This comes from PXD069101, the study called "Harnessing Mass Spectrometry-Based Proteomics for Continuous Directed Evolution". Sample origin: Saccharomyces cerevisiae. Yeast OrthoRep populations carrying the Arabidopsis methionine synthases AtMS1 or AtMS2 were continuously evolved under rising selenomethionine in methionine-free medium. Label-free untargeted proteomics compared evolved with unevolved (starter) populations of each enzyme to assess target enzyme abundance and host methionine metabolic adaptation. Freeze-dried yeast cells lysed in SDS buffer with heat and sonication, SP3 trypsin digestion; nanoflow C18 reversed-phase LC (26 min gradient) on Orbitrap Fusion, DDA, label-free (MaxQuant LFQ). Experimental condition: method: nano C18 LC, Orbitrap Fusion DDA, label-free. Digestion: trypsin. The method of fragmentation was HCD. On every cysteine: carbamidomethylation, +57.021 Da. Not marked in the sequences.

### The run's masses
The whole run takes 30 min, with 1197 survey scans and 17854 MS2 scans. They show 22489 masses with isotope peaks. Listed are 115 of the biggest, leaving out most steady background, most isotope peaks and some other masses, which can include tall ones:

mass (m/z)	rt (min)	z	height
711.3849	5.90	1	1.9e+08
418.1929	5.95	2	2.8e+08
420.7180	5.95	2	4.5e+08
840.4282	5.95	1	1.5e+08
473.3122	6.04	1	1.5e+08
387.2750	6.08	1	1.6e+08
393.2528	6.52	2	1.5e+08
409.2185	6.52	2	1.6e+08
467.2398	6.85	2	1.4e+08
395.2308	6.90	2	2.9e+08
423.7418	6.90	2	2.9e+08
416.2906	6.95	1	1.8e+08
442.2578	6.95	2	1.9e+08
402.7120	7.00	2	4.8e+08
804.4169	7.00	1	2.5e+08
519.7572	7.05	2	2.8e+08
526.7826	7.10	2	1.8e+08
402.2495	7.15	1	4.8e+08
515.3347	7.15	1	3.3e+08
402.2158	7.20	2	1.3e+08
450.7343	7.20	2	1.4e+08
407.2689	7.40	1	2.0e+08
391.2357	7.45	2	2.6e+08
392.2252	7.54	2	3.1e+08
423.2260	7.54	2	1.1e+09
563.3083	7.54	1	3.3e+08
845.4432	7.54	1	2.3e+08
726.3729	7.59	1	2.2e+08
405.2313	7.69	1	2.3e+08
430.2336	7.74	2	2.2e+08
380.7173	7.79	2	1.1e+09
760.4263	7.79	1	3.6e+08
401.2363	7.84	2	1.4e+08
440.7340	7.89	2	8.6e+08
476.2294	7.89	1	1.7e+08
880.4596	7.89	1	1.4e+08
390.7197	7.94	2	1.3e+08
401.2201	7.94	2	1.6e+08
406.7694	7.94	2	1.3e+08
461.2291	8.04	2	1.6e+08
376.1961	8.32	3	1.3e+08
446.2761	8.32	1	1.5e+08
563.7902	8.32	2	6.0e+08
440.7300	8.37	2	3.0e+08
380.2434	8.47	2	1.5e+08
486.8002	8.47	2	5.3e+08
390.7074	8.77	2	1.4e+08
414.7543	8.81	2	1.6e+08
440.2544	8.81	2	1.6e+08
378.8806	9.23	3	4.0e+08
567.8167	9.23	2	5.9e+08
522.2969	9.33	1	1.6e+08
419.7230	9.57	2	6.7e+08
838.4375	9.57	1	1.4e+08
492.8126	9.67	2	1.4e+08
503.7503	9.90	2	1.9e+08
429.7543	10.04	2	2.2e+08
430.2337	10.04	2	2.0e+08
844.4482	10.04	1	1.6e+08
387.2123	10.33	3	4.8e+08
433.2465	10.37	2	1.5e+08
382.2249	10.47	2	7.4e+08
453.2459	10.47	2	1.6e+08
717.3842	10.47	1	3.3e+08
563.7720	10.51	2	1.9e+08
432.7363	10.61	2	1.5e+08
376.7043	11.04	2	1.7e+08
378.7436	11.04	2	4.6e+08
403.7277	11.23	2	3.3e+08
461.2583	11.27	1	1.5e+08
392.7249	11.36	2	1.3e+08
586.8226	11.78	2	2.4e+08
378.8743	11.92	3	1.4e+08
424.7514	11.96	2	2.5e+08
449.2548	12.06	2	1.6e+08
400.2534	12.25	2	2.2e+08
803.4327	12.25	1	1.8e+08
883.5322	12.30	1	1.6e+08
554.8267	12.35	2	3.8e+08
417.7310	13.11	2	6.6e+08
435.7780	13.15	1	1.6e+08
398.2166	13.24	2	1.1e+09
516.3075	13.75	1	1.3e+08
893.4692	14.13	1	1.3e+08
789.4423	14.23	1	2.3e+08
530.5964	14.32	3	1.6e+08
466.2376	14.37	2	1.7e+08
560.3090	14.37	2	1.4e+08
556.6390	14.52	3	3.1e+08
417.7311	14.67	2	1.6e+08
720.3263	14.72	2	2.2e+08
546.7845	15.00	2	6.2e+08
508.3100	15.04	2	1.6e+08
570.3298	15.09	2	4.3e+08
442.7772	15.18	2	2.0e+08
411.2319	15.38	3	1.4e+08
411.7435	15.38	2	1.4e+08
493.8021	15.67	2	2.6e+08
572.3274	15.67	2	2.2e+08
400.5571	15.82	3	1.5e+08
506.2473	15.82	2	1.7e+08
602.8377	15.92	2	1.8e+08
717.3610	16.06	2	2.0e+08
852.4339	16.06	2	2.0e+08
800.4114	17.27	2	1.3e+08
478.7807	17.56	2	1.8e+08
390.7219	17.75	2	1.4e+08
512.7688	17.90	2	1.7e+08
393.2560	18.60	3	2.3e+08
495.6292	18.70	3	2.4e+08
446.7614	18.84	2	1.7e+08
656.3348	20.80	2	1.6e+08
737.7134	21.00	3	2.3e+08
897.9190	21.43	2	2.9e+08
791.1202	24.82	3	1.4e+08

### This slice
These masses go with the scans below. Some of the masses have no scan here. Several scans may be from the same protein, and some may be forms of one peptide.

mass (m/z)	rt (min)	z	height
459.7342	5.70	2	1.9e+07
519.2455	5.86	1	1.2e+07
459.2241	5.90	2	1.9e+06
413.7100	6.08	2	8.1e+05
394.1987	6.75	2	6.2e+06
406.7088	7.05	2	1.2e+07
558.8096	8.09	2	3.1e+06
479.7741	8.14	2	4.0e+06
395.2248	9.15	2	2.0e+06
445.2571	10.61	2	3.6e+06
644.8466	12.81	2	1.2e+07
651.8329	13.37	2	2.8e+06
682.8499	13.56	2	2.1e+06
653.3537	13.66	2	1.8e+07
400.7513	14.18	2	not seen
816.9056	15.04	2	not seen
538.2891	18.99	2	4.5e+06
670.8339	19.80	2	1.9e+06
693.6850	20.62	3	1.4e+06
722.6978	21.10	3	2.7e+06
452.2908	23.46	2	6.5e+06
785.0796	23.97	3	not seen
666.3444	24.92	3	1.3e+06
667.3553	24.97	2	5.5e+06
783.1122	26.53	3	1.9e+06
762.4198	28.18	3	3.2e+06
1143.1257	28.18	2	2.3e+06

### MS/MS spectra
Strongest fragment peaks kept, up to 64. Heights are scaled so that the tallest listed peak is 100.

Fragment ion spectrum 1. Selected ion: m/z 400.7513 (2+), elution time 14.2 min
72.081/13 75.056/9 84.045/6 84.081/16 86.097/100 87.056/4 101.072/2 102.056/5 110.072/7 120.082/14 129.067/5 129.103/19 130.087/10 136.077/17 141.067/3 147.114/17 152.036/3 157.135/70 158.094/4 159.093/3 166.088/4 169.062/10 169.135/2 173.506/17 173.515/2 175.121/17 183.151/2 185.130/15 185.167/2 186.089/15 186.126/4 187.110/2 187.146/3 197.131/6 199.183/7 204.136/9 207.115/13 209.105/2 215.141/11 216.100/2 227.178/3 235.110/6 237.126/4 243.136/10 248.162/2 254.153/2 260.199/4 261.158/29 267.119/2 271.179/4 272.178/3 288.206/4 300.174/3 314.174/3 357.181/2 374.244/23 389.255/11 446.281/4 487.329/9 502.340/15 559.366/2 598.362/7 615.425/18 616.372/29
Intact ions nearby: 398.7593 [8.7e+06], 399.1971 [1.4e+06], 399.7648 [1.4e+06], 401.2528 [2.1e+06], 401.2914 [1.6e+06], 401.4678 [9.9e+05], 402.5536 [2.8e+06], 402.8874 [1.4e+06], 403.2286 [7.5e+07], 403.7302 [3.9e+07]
Marked peaks: y1 147.114; y2 204.136; y3 261.158; y4 374.244; y5 487.329; y6 616.372; b2 185.130; b3 314.174; y1-H2O 129.103; y1-NH3 130.087; y2-H2O 186.126; y2-NH3 187.110; y6-H2O 598.362; y6-NH3++ 300.174; a2 157.135; internal IL-CO 199.183; internal IE-CO 215.141; internal IL 227.178; internal IE 243.136; imm E-H2O 84.045; imm K-NH3 84.081; imm L/I 86.097; imm E 102.056
Peptide: AIEILGGK (confident, 99%)

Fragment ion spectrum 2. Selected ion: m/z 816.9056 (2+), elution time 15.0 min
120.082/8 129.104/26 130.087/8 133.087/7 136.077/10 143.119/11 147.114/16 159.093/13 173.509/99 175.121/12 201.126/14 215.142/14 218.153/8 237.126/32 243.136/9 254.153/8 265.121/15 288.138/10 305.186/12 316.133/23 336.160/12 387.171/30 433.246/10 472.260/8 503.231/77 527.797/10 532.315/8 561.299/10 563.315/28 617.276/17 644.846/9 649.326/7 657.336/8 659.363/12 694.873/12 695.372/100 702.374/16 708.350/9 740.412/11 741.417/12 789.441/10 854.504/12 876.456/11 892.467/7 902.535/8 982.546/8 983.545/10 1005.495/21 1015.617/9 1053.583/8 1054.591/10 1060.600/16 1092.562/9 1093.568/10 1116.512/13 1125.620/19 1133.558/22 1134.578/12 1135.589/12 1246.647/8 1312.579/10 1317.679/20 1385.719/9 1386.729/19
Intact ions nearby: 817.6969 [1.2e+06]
Marked peaks: y1 147.114; y3 305.186; y4 433.246; y8 876.456; y9 1005.495; y10 1133.558; y11 1246.647; y12 1317.679; b2 316.133; b3 387.171; y1-H2O 129.104; y1-NH3 130.087; a2 288.138; imm W 159.093
Peptide: WEALQEDTVQQGTK (confident, 99%)

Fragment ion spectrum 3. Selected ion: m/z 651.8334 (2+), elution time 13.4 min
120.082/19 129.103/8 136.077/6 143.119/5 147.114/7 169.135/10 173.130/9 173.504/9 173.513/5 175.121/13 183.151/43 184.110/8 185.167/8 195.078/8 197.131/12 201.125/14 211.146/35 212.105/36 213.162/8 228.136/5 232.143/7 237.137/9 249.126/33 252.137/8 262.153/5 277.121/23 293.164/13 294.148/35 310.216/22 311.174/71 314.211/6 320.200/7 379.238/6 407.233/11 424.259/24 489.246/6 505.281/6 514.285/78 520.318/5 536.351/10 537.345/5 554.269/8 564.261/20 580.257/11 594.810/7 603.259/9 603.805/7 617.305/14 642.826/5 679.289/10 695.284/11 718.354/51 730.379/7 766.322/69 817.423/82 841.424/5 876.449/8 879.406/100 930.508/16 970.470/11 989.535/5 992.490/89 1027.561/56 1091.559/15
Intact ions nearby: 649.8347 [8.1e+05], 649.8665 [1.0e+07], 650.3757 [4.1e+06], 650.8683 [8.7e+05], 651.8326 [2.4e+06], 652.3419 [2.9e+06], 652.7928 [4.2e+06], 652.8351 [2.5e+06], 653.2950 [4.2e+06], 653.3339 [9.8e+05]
Marked peaks: y1 175.121; y2 262.153; y5 564.261; y6 679.289; y7 766.322; y8 879.406; y9 992.490; y10 1091.559; y11++ 594.810; b2 212.105; b3 311.174; b4 424.259; b5 537.345; b9 970.470; b2-NH3 195.078; b3-H2O 293.164; b3-NH3 294.148; b4-NH3 407.233; b5-NH3 520.318; a2 184.110; p-H2O++ 642.826; internal PV-CO 169.135; internal LS-CO 173.130; internal VI-CO 185.167; internal PV 197.131; internal LS 201.125; internal VI 213.162; internal PVI 310.216; internal ILS 314.211
Peptide: NPVILSDACASR (confident, 99%)
Further peaks fit a co-eluting peptide: FEPIVTQQEGR, charge 2, m/z 652.34; its peaks: y2 232.143; b2 277.121; y4 489.246; y5 617.305; y6 718.354; y7 817.423; y8 930.508; y9 1027.561

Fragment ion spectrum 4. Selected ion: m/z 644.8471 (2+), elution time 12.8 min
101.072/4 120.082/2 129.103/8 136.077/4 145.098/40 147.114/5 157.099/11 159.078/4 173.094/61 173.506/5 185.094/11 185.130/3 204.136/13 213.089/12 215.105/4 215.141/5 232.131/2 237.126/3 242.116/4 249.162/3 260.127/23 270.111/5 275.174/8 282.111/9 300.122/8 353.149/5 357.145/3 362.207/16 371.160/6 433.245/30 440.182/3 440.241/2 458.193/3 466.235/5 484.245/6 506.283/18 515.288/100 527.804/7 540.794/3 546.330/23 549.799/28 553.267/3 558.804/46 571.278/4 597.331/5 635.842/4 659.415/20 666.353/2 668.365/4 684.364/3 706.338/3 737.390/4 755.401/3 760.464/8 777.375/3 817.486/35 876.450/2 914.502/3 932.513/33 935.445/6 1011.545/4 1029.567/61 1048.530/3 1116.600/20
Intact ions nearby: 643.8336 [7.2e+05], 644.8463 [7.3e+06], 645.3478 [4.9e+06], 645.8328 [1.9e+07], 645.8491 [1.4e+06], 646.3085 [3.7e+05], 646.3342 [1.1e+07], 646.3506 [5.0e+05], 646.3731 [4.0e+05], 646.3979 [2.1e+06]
Marked peaks: y1 147.114; y2 204.136; y3 275.174; y4 362.207; y5 433.245; y6 546.330; y7 659.415; y8 760.464; y9 817.486; y10 932.513; y11 1029.567; y11++ 515.288; y12 1116.600; y12++ 558.804; b2 173.094; b3 260.127; y1-H2O 129.103; y10-H2O 914.502; y11-H2O++ 506.283; y12-H2O++ 549.799; b3-H2O 242.116; a2 145.098; a3 232.131; p-H2O++ 635.842; internal SP-CO 157.099; internal AS 159.078; internal SP 185.094; internal IA 185.130; internal PD 213.089; internal TL 215.141; internal PDG 270.111; internal SPD-H2O 282.111; internal SPD 300.122; internal SPDG 357.145; internal ASPD 371.160; internal PDGTL 484.245; internal PDGTLI 597.331
Peptide: TASPDGTLIASAGK (confident, 99%)

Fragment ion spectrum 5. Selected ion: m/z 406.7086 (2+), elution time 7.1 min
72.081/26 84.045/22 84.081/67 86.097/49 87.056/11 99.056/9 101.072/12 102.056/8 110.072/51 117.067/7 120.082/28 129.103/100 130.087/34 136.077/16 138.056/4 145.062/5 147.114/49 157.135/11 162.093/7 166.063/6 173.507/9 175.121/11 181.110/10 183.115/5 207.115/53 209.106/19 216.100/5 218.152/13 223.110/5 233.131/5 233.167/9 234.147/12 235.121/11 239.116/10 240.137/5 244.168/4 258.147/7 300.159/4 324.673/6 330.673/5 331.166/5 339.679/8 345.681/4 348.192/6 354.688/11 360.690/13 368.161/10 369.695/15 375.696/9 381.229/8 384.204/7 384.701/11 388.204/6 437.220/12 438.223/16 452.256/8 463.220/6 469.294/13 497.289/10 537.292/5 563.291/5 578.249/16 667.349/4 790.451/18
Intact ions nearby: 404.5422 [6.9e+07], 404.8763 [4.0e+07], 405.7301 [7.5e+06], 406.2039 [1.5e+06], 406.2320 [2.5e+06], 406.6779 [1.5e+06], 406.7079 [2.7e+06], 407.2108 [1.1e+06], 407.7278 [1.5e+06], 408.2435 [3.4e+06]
Marked peaks: y1 147.114; y2 218.152; y4 452.256; y6 667.349; b2 145.062; y1-H2O 129.103; y1-NH3 130.087; y3-NH3 348.192; y5-NH3 563.291; a2 117.067; imm Q-NH3 84.045; imm K-NH3 84.081; imm Q 101.072; imm F 120.082
Peptide: GSSQSFAK as its M+1 isotope (probable, 90%)

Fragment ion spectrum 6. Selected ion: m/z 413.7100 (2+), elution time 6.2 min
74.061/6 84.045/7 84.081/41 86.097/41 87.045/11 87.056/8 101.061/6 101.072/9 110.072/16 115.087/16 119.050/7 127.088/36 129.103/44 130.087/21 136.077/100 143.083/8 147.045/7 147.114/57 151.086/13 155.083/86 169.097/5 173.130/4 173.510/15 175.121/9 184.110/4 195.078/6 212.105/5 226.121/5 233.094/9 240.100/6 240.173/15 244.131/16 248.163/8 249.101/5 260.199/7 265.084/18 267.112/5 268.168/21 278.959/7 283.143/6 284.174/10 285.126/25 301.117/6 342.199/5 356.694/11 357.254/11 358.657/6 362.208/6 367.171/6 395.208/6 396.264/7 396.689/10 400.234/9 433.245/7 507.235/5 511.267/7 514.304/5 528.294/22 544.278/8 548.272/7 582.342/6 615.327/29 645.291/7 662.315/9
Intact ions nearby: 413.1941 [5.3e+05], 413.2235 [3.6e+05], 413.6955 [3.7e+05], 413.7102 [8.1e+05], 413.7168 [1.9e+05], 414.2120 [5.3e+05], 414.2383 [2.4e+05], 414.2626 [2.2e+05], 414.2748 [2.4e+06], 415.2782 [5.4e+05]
Marked peaks: nothing assigned
Peptide: unidentified

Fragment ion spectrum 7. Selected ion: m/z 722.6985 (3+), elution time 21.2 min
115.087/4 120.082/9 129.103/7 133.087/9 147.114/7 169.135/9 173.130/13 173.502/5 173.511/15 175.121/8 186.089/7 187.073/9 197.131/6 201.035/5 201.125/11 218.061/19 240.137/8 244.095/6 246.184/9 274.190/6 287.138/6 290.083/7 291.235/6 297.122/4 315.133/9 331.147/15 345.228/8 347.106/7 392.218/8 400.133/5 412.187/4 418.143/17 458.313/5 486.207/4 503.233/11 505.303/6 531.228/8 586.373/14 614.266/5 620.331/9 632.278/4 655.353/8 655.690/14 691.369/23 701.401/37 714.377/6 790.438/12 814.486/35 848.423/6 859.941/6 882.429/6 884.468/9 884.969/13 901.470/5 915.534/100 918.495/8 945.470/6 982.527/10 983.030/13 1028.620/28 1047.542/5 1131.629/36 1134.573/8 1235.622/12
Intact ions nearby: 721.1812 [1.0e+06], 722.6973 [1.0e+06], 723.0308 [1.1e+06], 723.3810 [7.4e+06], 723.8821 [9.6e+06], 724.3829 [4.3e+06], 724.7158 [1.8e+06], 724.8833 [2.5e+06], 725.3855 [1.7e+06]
Marked peaks: y1 147.114; y4 392.218; y5 505.303; y6 620.331; y7 691.369; y8 790.438; y9 918.495; y10 1047.542; y11 1134.573; y12 1235.622; b2 218.061; b3 331.147; y1-H2O 129.103; y2-NH3 201.125; y9-NH3 901.470
Peptide: GCIISETGITSEQVADISSAK (confident, 99%)

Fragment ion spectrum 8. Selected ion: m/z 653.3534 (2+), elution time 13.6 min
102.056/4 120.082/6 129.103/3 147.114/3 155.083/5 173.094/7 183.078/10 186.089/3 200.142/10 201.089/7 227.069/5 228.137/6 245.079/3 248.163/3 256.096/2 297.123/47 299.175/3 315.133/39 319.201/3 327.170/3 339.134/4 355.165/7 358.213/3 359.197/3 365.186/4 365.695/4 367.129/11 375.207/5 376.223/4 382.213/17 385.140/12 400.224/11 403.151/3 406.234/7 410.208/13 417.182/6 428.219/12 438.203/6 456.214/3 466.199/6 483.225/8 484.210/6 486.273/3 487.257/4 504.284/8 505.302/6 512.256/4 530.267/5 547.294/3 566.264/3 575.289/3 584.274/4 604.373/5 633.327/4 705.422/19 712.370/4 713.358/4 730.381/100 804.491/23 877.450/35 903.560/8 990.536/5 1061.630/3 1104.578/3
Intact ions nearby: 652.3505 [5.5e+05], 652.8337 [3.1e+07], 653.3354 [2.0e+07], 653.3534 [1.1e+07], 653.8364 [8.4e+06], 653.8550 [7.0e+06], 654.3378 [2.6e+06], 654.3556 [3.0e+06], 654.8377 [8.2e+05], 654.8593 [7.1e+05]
Marked peaks: y1 147.114; y3 319.201; y4 406.234; y5 505.302; y6 604.373; y7 705.422; y8 804.491; y9 903.560; y11 1061.630; b2 245.079; b4 403.151; y1-H2O 129.103; y2-H2O 200.142; b2-H2O 227.069; b4-H2O 385.140; b5-H2O 484.210; a1 102.056
Peptide: EDGTVVTVVSTAK (confident, 99%)

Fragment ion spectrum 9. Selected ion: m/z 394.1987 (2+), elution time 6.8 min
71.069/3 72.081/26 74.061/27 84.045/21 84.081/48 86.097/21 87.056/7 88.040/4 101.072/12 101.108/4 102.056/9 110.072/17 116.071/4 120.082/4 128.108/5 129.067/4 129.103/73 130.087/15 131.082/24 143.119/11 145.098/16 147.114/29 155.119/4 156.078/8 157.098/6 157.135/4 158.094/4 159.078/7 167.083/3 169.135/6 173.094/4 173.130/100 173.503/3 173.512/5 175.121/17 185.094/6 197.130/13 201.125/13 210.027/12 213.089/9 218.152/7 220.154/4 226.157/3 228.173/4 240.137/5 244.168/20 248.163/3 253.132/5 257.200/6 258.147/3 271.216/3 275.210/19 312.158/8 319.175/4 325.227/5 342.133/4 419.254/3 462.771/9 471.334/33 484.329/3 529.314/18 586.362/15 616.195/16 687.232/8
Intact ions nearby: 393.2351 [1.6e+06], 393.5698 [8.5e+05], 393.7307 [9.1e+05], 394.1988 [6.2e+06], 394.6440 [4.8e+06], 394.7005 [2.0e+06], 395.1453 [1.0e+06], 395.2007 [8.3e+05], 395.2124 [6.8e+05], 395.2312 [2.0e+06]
Marked peaks: nothing assigned
Peptide: none found

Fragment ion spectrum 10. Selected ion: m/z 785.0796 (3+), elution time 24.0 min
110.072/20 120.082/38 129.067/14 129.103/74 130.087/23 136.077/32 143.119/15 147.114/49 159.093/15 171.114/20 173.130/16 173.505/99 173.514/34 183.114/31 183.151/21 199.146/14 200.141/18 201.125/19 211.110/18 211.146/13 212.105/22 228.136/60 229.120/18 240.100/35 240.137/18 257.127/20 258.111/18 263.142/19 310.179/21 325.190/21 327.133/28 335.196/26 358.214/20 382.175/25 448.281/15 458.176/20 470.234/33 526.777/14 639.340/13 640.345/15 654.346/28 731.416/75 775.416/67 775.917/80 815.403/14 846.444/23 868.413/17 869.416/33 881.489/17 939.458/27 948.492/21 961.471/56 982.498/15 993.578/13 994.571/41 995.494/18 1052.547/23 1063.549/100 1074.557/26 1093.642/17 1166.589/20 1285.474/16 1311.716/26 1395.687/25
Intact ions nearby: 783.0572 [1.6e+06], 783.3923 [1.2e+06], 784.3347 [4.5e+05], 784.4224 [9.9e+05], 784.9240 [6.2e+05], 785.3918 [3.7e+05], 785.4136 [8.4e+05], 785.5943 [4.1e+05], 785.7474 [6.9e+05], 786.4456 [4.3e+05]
Marked peaks: y1 147.114; y3 335.196; y4 448.281; y6 731.416; y7 846.444; y8 961.471; y9 1074.557; y19++ 1063.549; b2 228.136; b3 325.190; b11 1166.589; b12++ 640.345; y1-H2O 129.103; y1-NH3 130.087; b2-NH3 211.110; a2 200.141; imm W 159.093
Peptide: LNPADRPTATELLDDPWITSK (confident, 99%)

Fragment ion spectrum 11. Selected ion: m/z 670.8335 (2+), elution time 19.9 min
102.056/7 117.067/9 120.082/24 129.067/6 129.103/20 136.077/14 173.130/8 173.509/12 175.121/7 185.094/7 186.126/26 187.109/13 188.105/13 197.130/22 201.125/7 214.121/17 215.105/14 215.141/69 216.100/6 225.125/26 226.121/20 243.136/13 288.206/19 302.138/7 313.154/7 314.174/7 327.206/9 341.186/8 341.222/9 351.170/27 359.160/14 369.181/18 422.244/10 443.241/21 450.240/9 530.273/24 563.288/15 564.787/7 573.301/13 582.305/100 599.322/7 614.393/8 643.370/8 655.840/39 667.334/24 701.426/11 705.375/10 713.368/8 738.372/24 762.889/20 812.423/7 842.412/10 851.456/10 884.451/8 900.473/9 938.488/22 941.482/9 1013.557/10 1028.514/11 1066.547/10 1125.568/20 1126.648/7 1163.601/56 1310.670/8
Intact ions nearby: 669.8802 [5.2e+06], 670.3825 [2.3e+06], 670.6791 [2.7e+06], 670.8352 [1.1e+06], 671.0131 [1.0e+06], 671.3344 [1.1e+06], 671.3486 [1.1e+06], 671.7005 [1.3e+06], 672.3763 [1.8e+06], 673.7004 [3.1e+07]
Marked peaks: y1 175.121; y2 288.206; y5 713.368; y6 842.412; y7 941.482; y8 1028.514; y9 1125.568; y9++ 563.288; b2 216.100; b3 313.154; a2 188.105; imm E 102.056; imm F 120.082; imm Y 136.077
Peptide: NTPSVEFYDLR (confident, 99%)

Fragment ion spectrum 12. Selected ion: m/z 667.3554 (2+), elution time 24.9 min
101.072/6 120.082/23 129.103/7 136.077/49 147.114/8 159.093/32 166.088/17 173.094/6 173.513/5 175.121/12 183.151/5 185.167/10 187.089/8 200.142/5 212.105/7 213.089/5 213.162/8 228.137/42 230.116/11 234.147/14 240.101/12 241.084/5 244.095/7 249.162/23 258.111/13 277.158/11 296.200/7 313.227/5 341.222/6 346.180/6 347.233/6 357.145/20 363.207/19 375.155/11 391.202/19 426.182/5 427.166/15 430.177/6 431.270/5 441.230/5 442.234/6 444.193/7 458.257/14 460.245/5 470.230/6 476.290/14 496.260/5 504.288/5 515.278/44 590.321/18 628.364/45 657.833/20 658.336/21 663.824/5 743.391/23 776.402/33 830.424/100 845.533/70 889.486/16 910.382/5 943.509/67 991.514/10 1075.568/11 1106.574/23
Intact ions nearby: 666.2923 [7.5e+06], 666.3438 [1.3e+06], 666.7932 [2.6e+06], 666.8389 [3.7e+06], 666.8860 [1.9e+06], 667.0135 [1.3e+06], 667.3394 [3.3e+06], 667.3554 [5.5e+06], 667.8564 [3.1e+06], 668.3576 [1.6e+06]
Marked peaks: y1 175.121; y3 458.257; y4 515.278; y5 628.364; y6 743.391; y7 830.424; y8 943.509; y9 1106.574; b3 228.137; b4 391.202; b5 504.288; y3-NH3 441.230; a3 200.142; a4 363.207; a5 476.290; internal LY-CO 249.162; internal LY 277.158; imm Y 136.077; imm W 159.093
Peptide: GGLYLSDIGPWR (confident, 99%)

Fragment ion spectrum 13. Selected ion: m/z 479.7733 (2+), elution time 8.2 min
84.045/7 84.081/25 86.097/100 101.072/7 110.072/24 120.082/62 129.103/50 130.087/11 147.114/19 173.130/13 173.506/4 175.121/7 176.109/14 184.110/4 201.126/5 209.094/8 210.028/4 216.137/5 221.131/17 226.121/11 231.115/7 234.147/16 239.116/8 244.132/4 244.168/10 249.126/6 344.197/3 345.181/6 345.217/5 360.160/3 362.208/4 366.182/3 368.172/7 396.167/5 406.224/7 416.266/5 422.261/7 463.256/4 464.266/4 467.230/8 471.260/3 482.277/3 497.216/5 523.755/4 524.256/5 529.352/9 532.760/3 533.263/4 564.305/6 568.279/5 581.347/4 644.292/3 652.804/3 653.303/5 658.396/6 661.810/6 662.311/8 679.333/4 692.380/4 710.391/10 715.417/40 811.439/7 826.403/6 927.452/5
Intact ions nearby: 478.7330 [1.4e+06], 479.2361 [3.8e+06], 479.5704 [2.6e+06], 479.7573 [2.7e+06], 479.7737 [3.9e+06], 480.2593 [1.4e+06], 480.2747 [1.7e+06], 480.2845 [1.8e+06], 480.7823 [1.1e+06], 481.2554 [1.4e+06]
Marked peaks: y1 175.121; y3 416.266; y4 529.352; y5 658.396; y6 715.417; y7++ 422.261; b2 244.132; b2-H2O 226.121; a2 216.137; p-NH3++ 471.260; imm E-H2O 84.045; imm K-NH3 84.081; imm L/I 86.097; imm Q 101.072
Peptide: DKGEILQR (confident, 99%)
Further peaks fit a co-eluting peptide: LSGNHTFDTTQSK, charge 3, m/z 479.24; its peaks: y1 147.114; b2 201.126; y2 234.147; y3 362.208; y4 463.256; y5 564.305; y6 679.333; y7 826.403; y8 927.452

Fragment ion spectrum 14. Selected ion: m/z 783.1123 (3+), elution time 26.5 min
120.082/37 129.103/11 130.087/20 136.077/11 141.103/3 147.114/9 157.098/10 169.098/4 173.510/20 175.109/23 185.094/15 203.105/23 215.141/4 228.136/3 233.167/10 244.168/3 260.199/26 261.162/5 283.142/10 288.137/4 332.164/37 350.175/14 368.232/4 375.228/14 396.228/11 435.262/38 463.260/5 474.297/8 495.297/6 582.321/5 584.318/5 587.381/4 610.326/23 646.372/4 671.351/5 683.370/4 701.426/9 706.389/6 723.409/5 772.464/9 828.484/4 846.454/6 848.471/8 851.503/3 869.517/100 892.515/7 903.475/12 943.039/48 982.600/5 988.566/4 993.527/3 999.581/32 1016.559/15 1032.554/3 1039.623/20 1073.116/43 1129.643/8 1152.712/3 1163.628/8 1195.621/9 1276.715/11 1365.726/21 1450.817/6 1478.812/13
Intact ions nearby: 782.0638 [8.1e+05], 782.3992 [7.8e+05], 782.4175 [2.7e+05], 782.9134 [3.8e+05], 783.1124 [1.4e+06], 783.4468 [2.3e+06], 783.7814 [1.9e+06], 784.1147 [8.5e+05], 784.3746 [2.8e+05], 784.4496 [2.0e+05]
Marked peaks: y1 147.114; y2 260.199; y3 375.228; y4 474.297; y5 587.381; y6 701.426; y7 772.464; y8 869.517; y8++ 435.262; y9 982.600; y10 1039.623; y11 1152.712; y15++ 828.484; y16++ 892.515; y17++ 943.039; y18++ 999.581; y19++ 1073.116; b2 203.105; b3 350.175; b4 463.260; b7 848.471; b9 1032.554; b10 1195.621; b12 1365.726; b12++ 683.370; b13 1478.812; y1-H2O 129.103; y1-NH3 130.087; y8-H2O 851.503; b2-H2O 185.094; b3-H2O 332.164; a2 175.109; a13 1450.817; internal PA-CO 141.103; internal PA 169.098; internal IT 215.141; internal NL 228.136; internal FI-CO 233.167; internal FI 261.162; internal PAN 283.142; internal LPAN 396.228; internal PANLV 495.297; internal PANLVD 610.326; imm F 120.082; imm Y 136.077
Peptide: TTFITQRPSYLGLPANLVDLK (confident, 99%)

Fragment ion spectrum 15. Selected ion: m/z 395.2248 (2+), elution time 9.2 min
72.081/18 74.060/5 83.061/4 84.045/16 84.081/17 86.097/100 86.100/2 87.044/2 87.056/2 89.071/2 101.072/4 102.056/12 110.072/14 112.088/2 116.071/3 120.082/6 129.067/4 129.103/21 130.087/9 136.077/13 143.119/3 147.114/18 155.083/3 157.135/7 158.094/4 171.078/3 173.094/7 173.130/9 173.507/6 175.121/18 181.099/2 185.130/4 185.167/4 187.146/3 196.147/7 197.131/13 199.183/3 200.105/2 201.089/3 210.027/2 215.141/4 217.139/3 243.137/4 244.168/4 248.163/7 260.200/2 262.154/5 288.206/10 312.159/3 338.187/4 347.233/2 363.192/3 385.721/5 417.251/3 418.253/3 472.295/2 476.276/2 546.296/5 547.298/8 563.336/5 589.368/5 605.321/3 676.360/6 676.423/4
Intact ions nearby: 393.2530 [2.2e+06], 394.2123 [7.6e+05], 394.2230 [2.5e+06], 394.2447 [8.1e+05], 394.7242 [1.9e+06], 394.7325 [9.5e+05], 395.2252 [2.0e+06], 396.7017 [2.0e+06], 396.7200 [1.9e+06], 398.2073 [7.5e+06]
Marked peaks: y1 147.114; y2 248.163; y3 363.192; y5 605.321; y6 676.360; b2 185.130; y1-H2O 129.103; y1-NH3 130.087; a2 157.135; imm T 74.060; imm E-H2O 84.045; imm K-NH3 84.081; imm L/I 86.097; imm E 102.056
Peptide: IALEDTK (likely, 75%); or AEIESIK (unlikely, 10%)
The evidence is split between these peptides.

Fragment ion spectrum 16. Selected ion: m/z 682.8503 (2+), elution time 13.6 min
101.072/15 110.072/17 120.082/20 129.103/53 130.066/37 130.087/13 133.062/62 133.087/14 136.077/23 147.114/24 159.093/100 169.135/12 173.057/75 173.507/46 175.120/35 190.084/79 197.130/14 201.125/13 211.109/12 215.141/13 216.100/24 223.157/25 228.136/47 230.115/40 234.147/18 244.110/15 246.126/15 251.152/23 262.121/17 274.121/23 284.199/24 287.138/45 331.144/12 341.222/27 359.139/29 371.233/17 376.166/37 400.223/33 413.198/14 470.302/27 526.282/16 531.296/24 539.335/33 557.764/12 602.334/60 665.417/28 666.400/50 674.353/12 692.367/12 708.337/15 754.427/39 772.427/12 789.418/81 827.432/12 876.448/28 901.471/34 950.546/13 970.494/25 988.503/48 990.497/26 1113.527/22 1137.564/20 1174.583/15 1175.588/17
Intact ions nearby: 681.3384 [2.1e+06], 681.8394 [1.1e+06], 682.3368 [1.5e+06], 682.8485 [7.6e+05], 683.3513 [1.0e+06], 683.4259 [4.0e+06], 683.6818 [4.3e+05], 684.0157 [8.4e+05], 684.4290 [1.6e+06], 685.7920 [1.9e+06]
Marked peaks: y1 147.114; y2 234.147; y8 692.367; y9 789.418; y10 876.448; y11 990.497; y12 1137.564; b2 228.136; y1-H2O 129.103; y1-NH3 130.087; y8-H2O 674.353; b2-NH3 211.109; imm F 120.082
Peptide: LNFNSPGSSGGISK (confident, 99%)

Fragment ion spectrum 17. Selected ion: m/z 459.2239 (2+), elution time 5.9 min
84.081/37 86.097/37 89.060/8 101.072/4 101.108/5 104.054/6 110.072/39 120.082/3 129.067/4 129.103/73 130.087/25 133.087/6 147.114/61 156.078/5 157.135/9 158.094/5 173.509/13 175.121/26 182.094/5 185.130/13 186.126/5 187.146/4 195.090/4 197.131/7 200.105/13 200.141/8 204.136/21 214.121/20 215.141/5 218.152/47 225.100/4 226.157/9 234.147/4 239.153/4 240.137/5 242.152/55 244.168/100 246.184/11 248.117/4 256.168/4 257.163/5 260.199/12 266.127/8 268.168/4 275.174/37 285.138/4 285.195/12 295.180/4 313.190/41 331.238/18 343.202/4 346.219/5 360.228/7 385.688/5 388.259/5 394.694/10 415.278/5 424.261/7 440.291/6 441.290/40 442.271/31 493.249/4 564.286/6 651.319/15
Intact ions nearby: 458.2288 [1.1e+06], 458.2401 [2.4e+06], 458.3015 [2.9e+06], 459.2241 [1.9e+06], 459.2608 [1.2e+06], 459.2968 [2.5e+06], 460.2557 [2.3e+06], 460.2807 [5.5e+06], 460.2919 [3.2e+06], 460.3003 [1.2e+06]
Marked peaks: y1 147.114; y5 493.249; y6 564.286; y7 651.319; y8++ 394.694; b2 129.067; b3 266.127; y1-H2O 129.103; y1-NH3 130.087; y8-H2O++ 385.688; b3-H2O 248.117; a2 101.072; imm K-NH3 84.081; imm K 101.108; imm M 104.054; imm H 110.072
Peptide: AGHSATGGMK as its M+1 isotope (confident, 98%)

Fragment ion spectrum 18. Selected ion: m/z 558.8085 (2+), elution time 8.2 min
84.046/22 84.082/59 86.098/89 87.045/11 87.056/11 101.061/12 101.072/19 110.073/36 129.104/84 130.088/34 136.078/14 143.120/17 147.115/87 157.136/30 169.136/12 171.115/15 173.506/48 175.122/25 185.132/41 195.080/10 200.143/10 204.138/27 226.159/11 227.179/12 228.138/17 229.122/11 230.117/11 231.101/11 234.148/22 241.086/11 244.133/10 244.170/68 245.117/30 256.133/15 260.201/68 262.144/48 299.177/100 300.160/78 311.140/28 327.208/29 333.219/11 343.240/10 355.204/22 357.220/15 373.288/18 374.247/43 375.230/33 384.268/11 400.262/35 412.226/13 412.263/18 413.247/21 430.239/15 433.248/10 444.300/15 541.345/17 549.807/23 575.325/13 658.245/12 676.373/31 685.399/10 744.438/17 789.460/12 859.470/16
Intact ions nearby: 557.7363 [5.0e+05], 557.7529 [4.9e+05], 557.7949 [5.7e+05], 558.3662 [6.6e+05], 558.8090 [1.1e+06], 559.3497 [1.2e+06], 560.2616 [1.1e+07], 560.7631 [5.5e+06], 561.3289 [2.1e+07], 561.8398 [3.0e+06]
Marked peaks: y1 147.115; y4 433.248; y6 575.325; y7 676.373; y8 789.460; y1-H2O 129.104; y1-NH3 130.088; y2-H2O 200.143; y5-NH3++ 244.133; b3-NH3 311.140; a1 101.072; p-H2O++ 549.807; internal LTAA 357.220; imm Q-NH3 84.046; imm K-NH3 84.082; imm L/I 86.098; imm N 87.056
Peptide: QAQLTAATNAK (confident, 99%)

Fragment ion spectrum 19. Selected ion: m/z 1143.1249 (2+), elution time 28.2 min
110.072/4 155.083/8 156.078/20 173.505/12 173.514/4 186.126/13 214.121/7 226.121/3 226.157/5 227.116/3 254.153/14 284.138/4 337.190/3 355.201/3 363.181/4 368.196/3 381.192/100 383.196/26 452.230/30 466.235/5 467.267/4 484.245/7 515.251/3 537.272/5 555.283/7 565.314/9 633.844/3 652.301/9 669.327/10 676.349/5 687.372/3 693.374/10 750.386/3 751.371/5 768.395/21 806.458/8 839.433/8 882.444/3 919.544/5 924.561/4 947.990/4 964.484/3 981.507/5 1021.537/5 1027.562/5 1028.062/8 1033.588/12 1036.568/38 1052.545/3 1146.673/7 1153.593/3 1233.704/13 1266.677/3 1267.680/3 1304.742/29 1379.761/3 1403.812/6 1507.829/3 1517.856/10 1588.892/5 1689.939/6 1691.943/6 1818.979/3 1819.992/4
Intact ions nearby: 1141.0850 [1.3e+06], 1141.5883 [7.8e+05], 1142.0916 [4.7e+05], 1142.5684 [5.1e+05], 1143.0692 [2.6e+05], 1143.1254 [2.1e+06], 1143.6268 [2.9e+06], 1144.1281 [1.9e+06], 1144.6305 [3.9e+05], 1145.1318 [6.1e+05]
Marked peaks: y1 156.078; y2 227.116; y3 284.138; y4 381.192; y5 452.230; y6 565.314; y7 693.374; y8 806.458; y9 919.544; y10 1033.588; y11 1146.673; y12 1233.704; y13 1304.742; y14 1403.812; y15 1517.856; y16 1588.892; y17 1689.939; y18 1818.979; y21++ 1036.568; b2 214.121; b4 368.196; b5 467.267; b8 768.395; b9 882.444; b10 981.507; b11 1052.545; y4-H2O 363.181; y7-NH3 676.349; y21-H2O++ 1027.562; y21-NH3++ 1028.062; b8-H2O 750.386; b8-NH3 751.371; b10-NH3 964.484; a2 186.126; internal PG 155.083; internal APG 226.121; internal VPG 254.153; internal PGVE 383.196; internal PGVET 484.245; internal PGVETA 555.283; imm H 110.072; y18 M+1 1819.992
Peptide: NVPGVETANVASLNLLQLAPGAH (confident, 99%)

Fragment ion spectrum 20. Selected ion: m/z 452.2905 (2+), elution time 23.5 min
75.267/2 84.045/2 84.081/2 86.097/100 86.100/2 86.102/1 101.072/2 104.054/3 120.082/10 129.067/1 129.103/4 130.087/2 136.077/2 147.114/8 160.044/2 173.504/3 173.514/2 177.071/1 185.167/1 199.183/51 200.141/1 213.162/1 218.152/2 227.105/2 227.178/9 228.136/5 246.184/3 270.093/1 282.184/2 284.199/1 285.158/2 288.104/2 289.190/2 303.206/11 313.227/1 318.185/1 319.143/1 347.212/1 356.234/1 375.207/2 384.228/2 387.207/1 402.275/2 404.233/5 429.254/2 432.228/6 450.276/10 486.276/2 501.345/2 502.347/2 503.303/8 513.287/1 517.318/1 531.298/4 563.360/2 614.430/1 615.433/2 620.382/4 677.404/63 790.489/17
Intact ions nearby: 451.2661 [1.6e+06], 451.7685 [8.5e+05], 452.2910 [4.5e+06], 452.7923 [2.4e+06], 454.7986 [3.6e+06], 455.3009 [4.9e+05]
Marked peaks: y1 147.114; y2 246.184; y3 303.206; y4 450.276; y5 563.360; y5++ 282.184; y6 620.382; y7 677.404; y8 790.489; b2 227.178; b3 284.199; y1-H2O 129.103; y1-NH3 130.087; a2 199.183; internal LGG 228.136; internal GLF 318.185; internal GGLF 375.207; imm K-NH3 84.081; imm L/I 86.097; imm F 120.082
Peptide: LLGGLFGVK (confident, 99%)

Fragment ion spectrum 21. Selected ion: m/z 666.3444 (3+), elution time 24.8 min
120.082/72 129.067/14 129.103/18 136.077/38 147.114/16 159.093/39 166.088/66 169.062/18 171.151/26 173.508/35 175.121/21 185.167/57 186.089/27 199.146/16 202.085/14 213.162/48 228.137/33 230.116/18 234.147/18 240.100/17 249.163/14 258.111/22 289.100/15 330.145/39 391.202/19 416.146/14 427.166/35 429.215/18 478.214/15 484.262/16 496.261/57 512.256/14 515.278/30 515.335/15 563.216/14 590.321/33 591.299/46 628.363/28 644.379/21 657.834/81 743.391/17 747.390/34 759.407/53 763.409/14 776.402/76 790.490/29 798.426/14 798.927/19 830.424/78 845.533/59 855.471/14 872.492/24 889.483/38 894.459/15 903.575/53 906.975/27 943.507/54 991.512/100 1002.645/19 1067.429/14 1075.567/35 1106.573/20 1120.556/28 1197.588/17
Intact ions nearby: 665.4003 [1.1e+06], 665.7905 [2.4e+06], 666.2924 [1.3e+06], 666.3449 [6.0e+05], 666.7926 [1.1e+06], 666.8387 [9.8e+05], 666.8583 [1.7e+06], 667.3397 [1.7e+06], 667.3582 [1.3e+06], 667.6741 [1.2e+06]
Marked peaks: nothing assigned
Peptide: no reliable match

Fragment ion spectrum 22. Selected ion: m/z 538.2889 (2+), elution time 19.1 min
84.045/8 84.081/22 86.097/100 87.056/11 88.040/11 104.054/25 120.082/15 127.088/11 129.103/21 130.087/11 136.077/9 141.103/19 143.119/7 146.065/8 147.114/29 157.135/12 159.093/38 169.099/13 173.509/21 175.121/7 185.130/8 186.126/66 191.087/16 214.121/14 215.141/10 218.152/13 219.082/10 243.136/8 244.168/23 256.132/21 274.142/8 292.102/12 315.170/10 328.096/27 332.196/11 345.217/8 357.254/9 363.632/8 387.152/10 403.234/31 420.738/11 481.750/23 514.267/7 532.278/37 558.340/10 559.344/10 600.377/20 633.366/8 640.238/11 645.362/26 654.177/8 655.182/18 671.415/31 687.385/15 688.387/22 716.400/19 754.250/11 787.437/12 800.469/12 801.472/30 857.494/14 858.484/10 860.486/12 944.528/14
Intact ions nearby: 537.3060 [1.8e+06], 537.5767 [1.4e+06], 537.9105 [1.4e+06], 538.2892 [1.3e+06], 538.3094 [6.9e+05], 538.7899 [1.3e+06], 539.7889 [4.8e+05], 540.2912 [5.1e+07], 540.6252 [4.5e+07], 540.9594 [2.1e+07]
Marked peaks: y1 147.114; y2 244.168; y3 345.217; y6 600.377; y7 671.415; y8 857.494; y9 944.528; b2 219.082; y1-H2O 129.103; y1-NH3 130.087; y8-NH3++ 420.738; b3-H2O 387.152; a2 191.087; imm K-NH3 84.081; imm L/I 86.097; imm M 104.054; imm W 159.093
Peptide: MSWAAIATPK (confident, 99%)

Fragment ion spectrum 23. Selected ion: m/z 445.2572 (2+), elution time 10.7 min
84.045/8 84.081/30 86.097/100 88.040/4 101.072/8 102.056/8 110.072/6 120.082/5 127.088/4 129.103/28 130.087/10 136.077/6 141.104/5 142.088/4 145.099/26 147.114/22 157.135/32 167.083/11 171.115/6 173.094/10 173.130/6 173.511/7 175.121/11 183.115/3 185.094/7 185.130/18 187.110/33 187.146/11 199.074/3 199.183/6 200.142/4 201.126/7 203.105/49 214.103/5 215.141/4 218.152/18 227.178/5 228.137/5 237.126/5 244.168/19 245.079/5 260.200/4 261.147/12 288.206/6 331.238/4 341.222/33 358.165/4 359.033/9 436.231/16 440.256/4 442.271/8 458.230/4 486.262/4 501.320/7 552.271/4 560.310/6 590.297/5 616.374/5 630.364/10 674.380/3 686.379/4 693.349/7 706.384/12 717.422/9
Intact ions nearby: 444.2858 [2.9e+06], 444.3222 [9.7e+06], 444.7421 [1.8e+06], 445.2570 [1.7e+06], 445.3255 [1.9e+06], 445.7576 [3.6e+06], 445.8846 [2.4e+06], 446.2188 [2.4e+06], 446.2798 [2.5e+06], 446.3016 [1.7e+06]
Marked peaks: y1 147.114; y2 260.200; y3 331.238; y6 616.374; y7 717.422; b2 173.094; y1-H2O 129.103; y1-NH3 130.087; a2 145.099; imm K-NH3 84.081; imm L/I 86.097; imm D 88.040
Peptide: TATGDLALK (confident, 99%)

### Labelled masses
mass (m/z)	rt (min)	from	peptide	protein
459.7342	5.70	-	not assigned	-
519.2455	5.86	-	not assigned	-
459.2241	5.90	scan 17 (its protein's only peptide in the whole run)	AGHSATGGMK as its M+1 isotope	RET2 (rests on one peptide)
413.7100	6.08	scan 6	not assigned	-
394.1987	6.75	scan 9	not assigned	-
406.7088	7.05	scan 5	GSSQSFAK as its M+1 isotope	BDS1
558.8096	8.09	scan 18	QAQLTAATNAK	PDC6 (or a close relative)
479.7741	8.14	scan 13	DKGEILQR	VMA6
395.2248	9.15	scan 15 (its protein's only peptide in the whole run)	IALEDTK (uncertain)	SAP190, if the peptide is right (rests on one peptide)
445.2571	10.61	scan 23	TATGDLALK	MNN9
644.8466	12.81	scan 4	TASPDGTLIASAGK	ASC1
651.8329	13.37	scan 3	NPVILSDACASR	PDC6
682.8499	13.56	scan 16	LNFNSPGSSGGISK	SPT16
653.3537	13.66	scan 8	EDGTVVTVVSTAK	RPL22A
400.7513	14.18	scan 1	AIEILGGK	FUM1
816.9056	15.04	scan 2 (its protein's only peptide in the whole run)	WEALQEDTVQQGTK	MOG1 (rests on one peptide)
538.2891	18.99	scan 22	MSWAAIATPK	DEF1
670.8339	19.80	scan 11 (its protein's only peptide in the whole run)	NTPSVEFYDLR	ANP1 (rests on one peptide)
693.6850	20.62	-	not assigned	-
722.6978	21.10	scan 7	GCIISETGITSEQVADISSAK	GDH1
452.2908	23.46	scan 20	LLGGLFGVK	PHO86
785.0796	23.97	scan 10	LNPADRPTATELLDDPWITSK	CMK2
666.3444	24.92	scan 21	not assigned	-
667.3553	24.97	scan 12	GGLYLSDIGPWR	SEC14
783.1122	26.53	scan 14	TTFITQRPSYLGLPANLVDLK	PDC6
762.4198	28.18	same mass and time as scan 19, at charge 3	NVPGVETANVASLNLLQLAPGAH	RPL4A (or a close relative)
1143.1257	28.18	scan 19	NVPGVETANVASLNLLQLAPGAH	RPL4A (or a close relative)

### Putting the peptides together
- Scans 3, 14 and 18: 3 peptides of Pyruvate decarboxylase isozyme 3 (PDC6, P26263). These scans cover residues 155-175, 213-224 and 552-562 of its 563 residues. 1 of the peptides could also come from a close relative.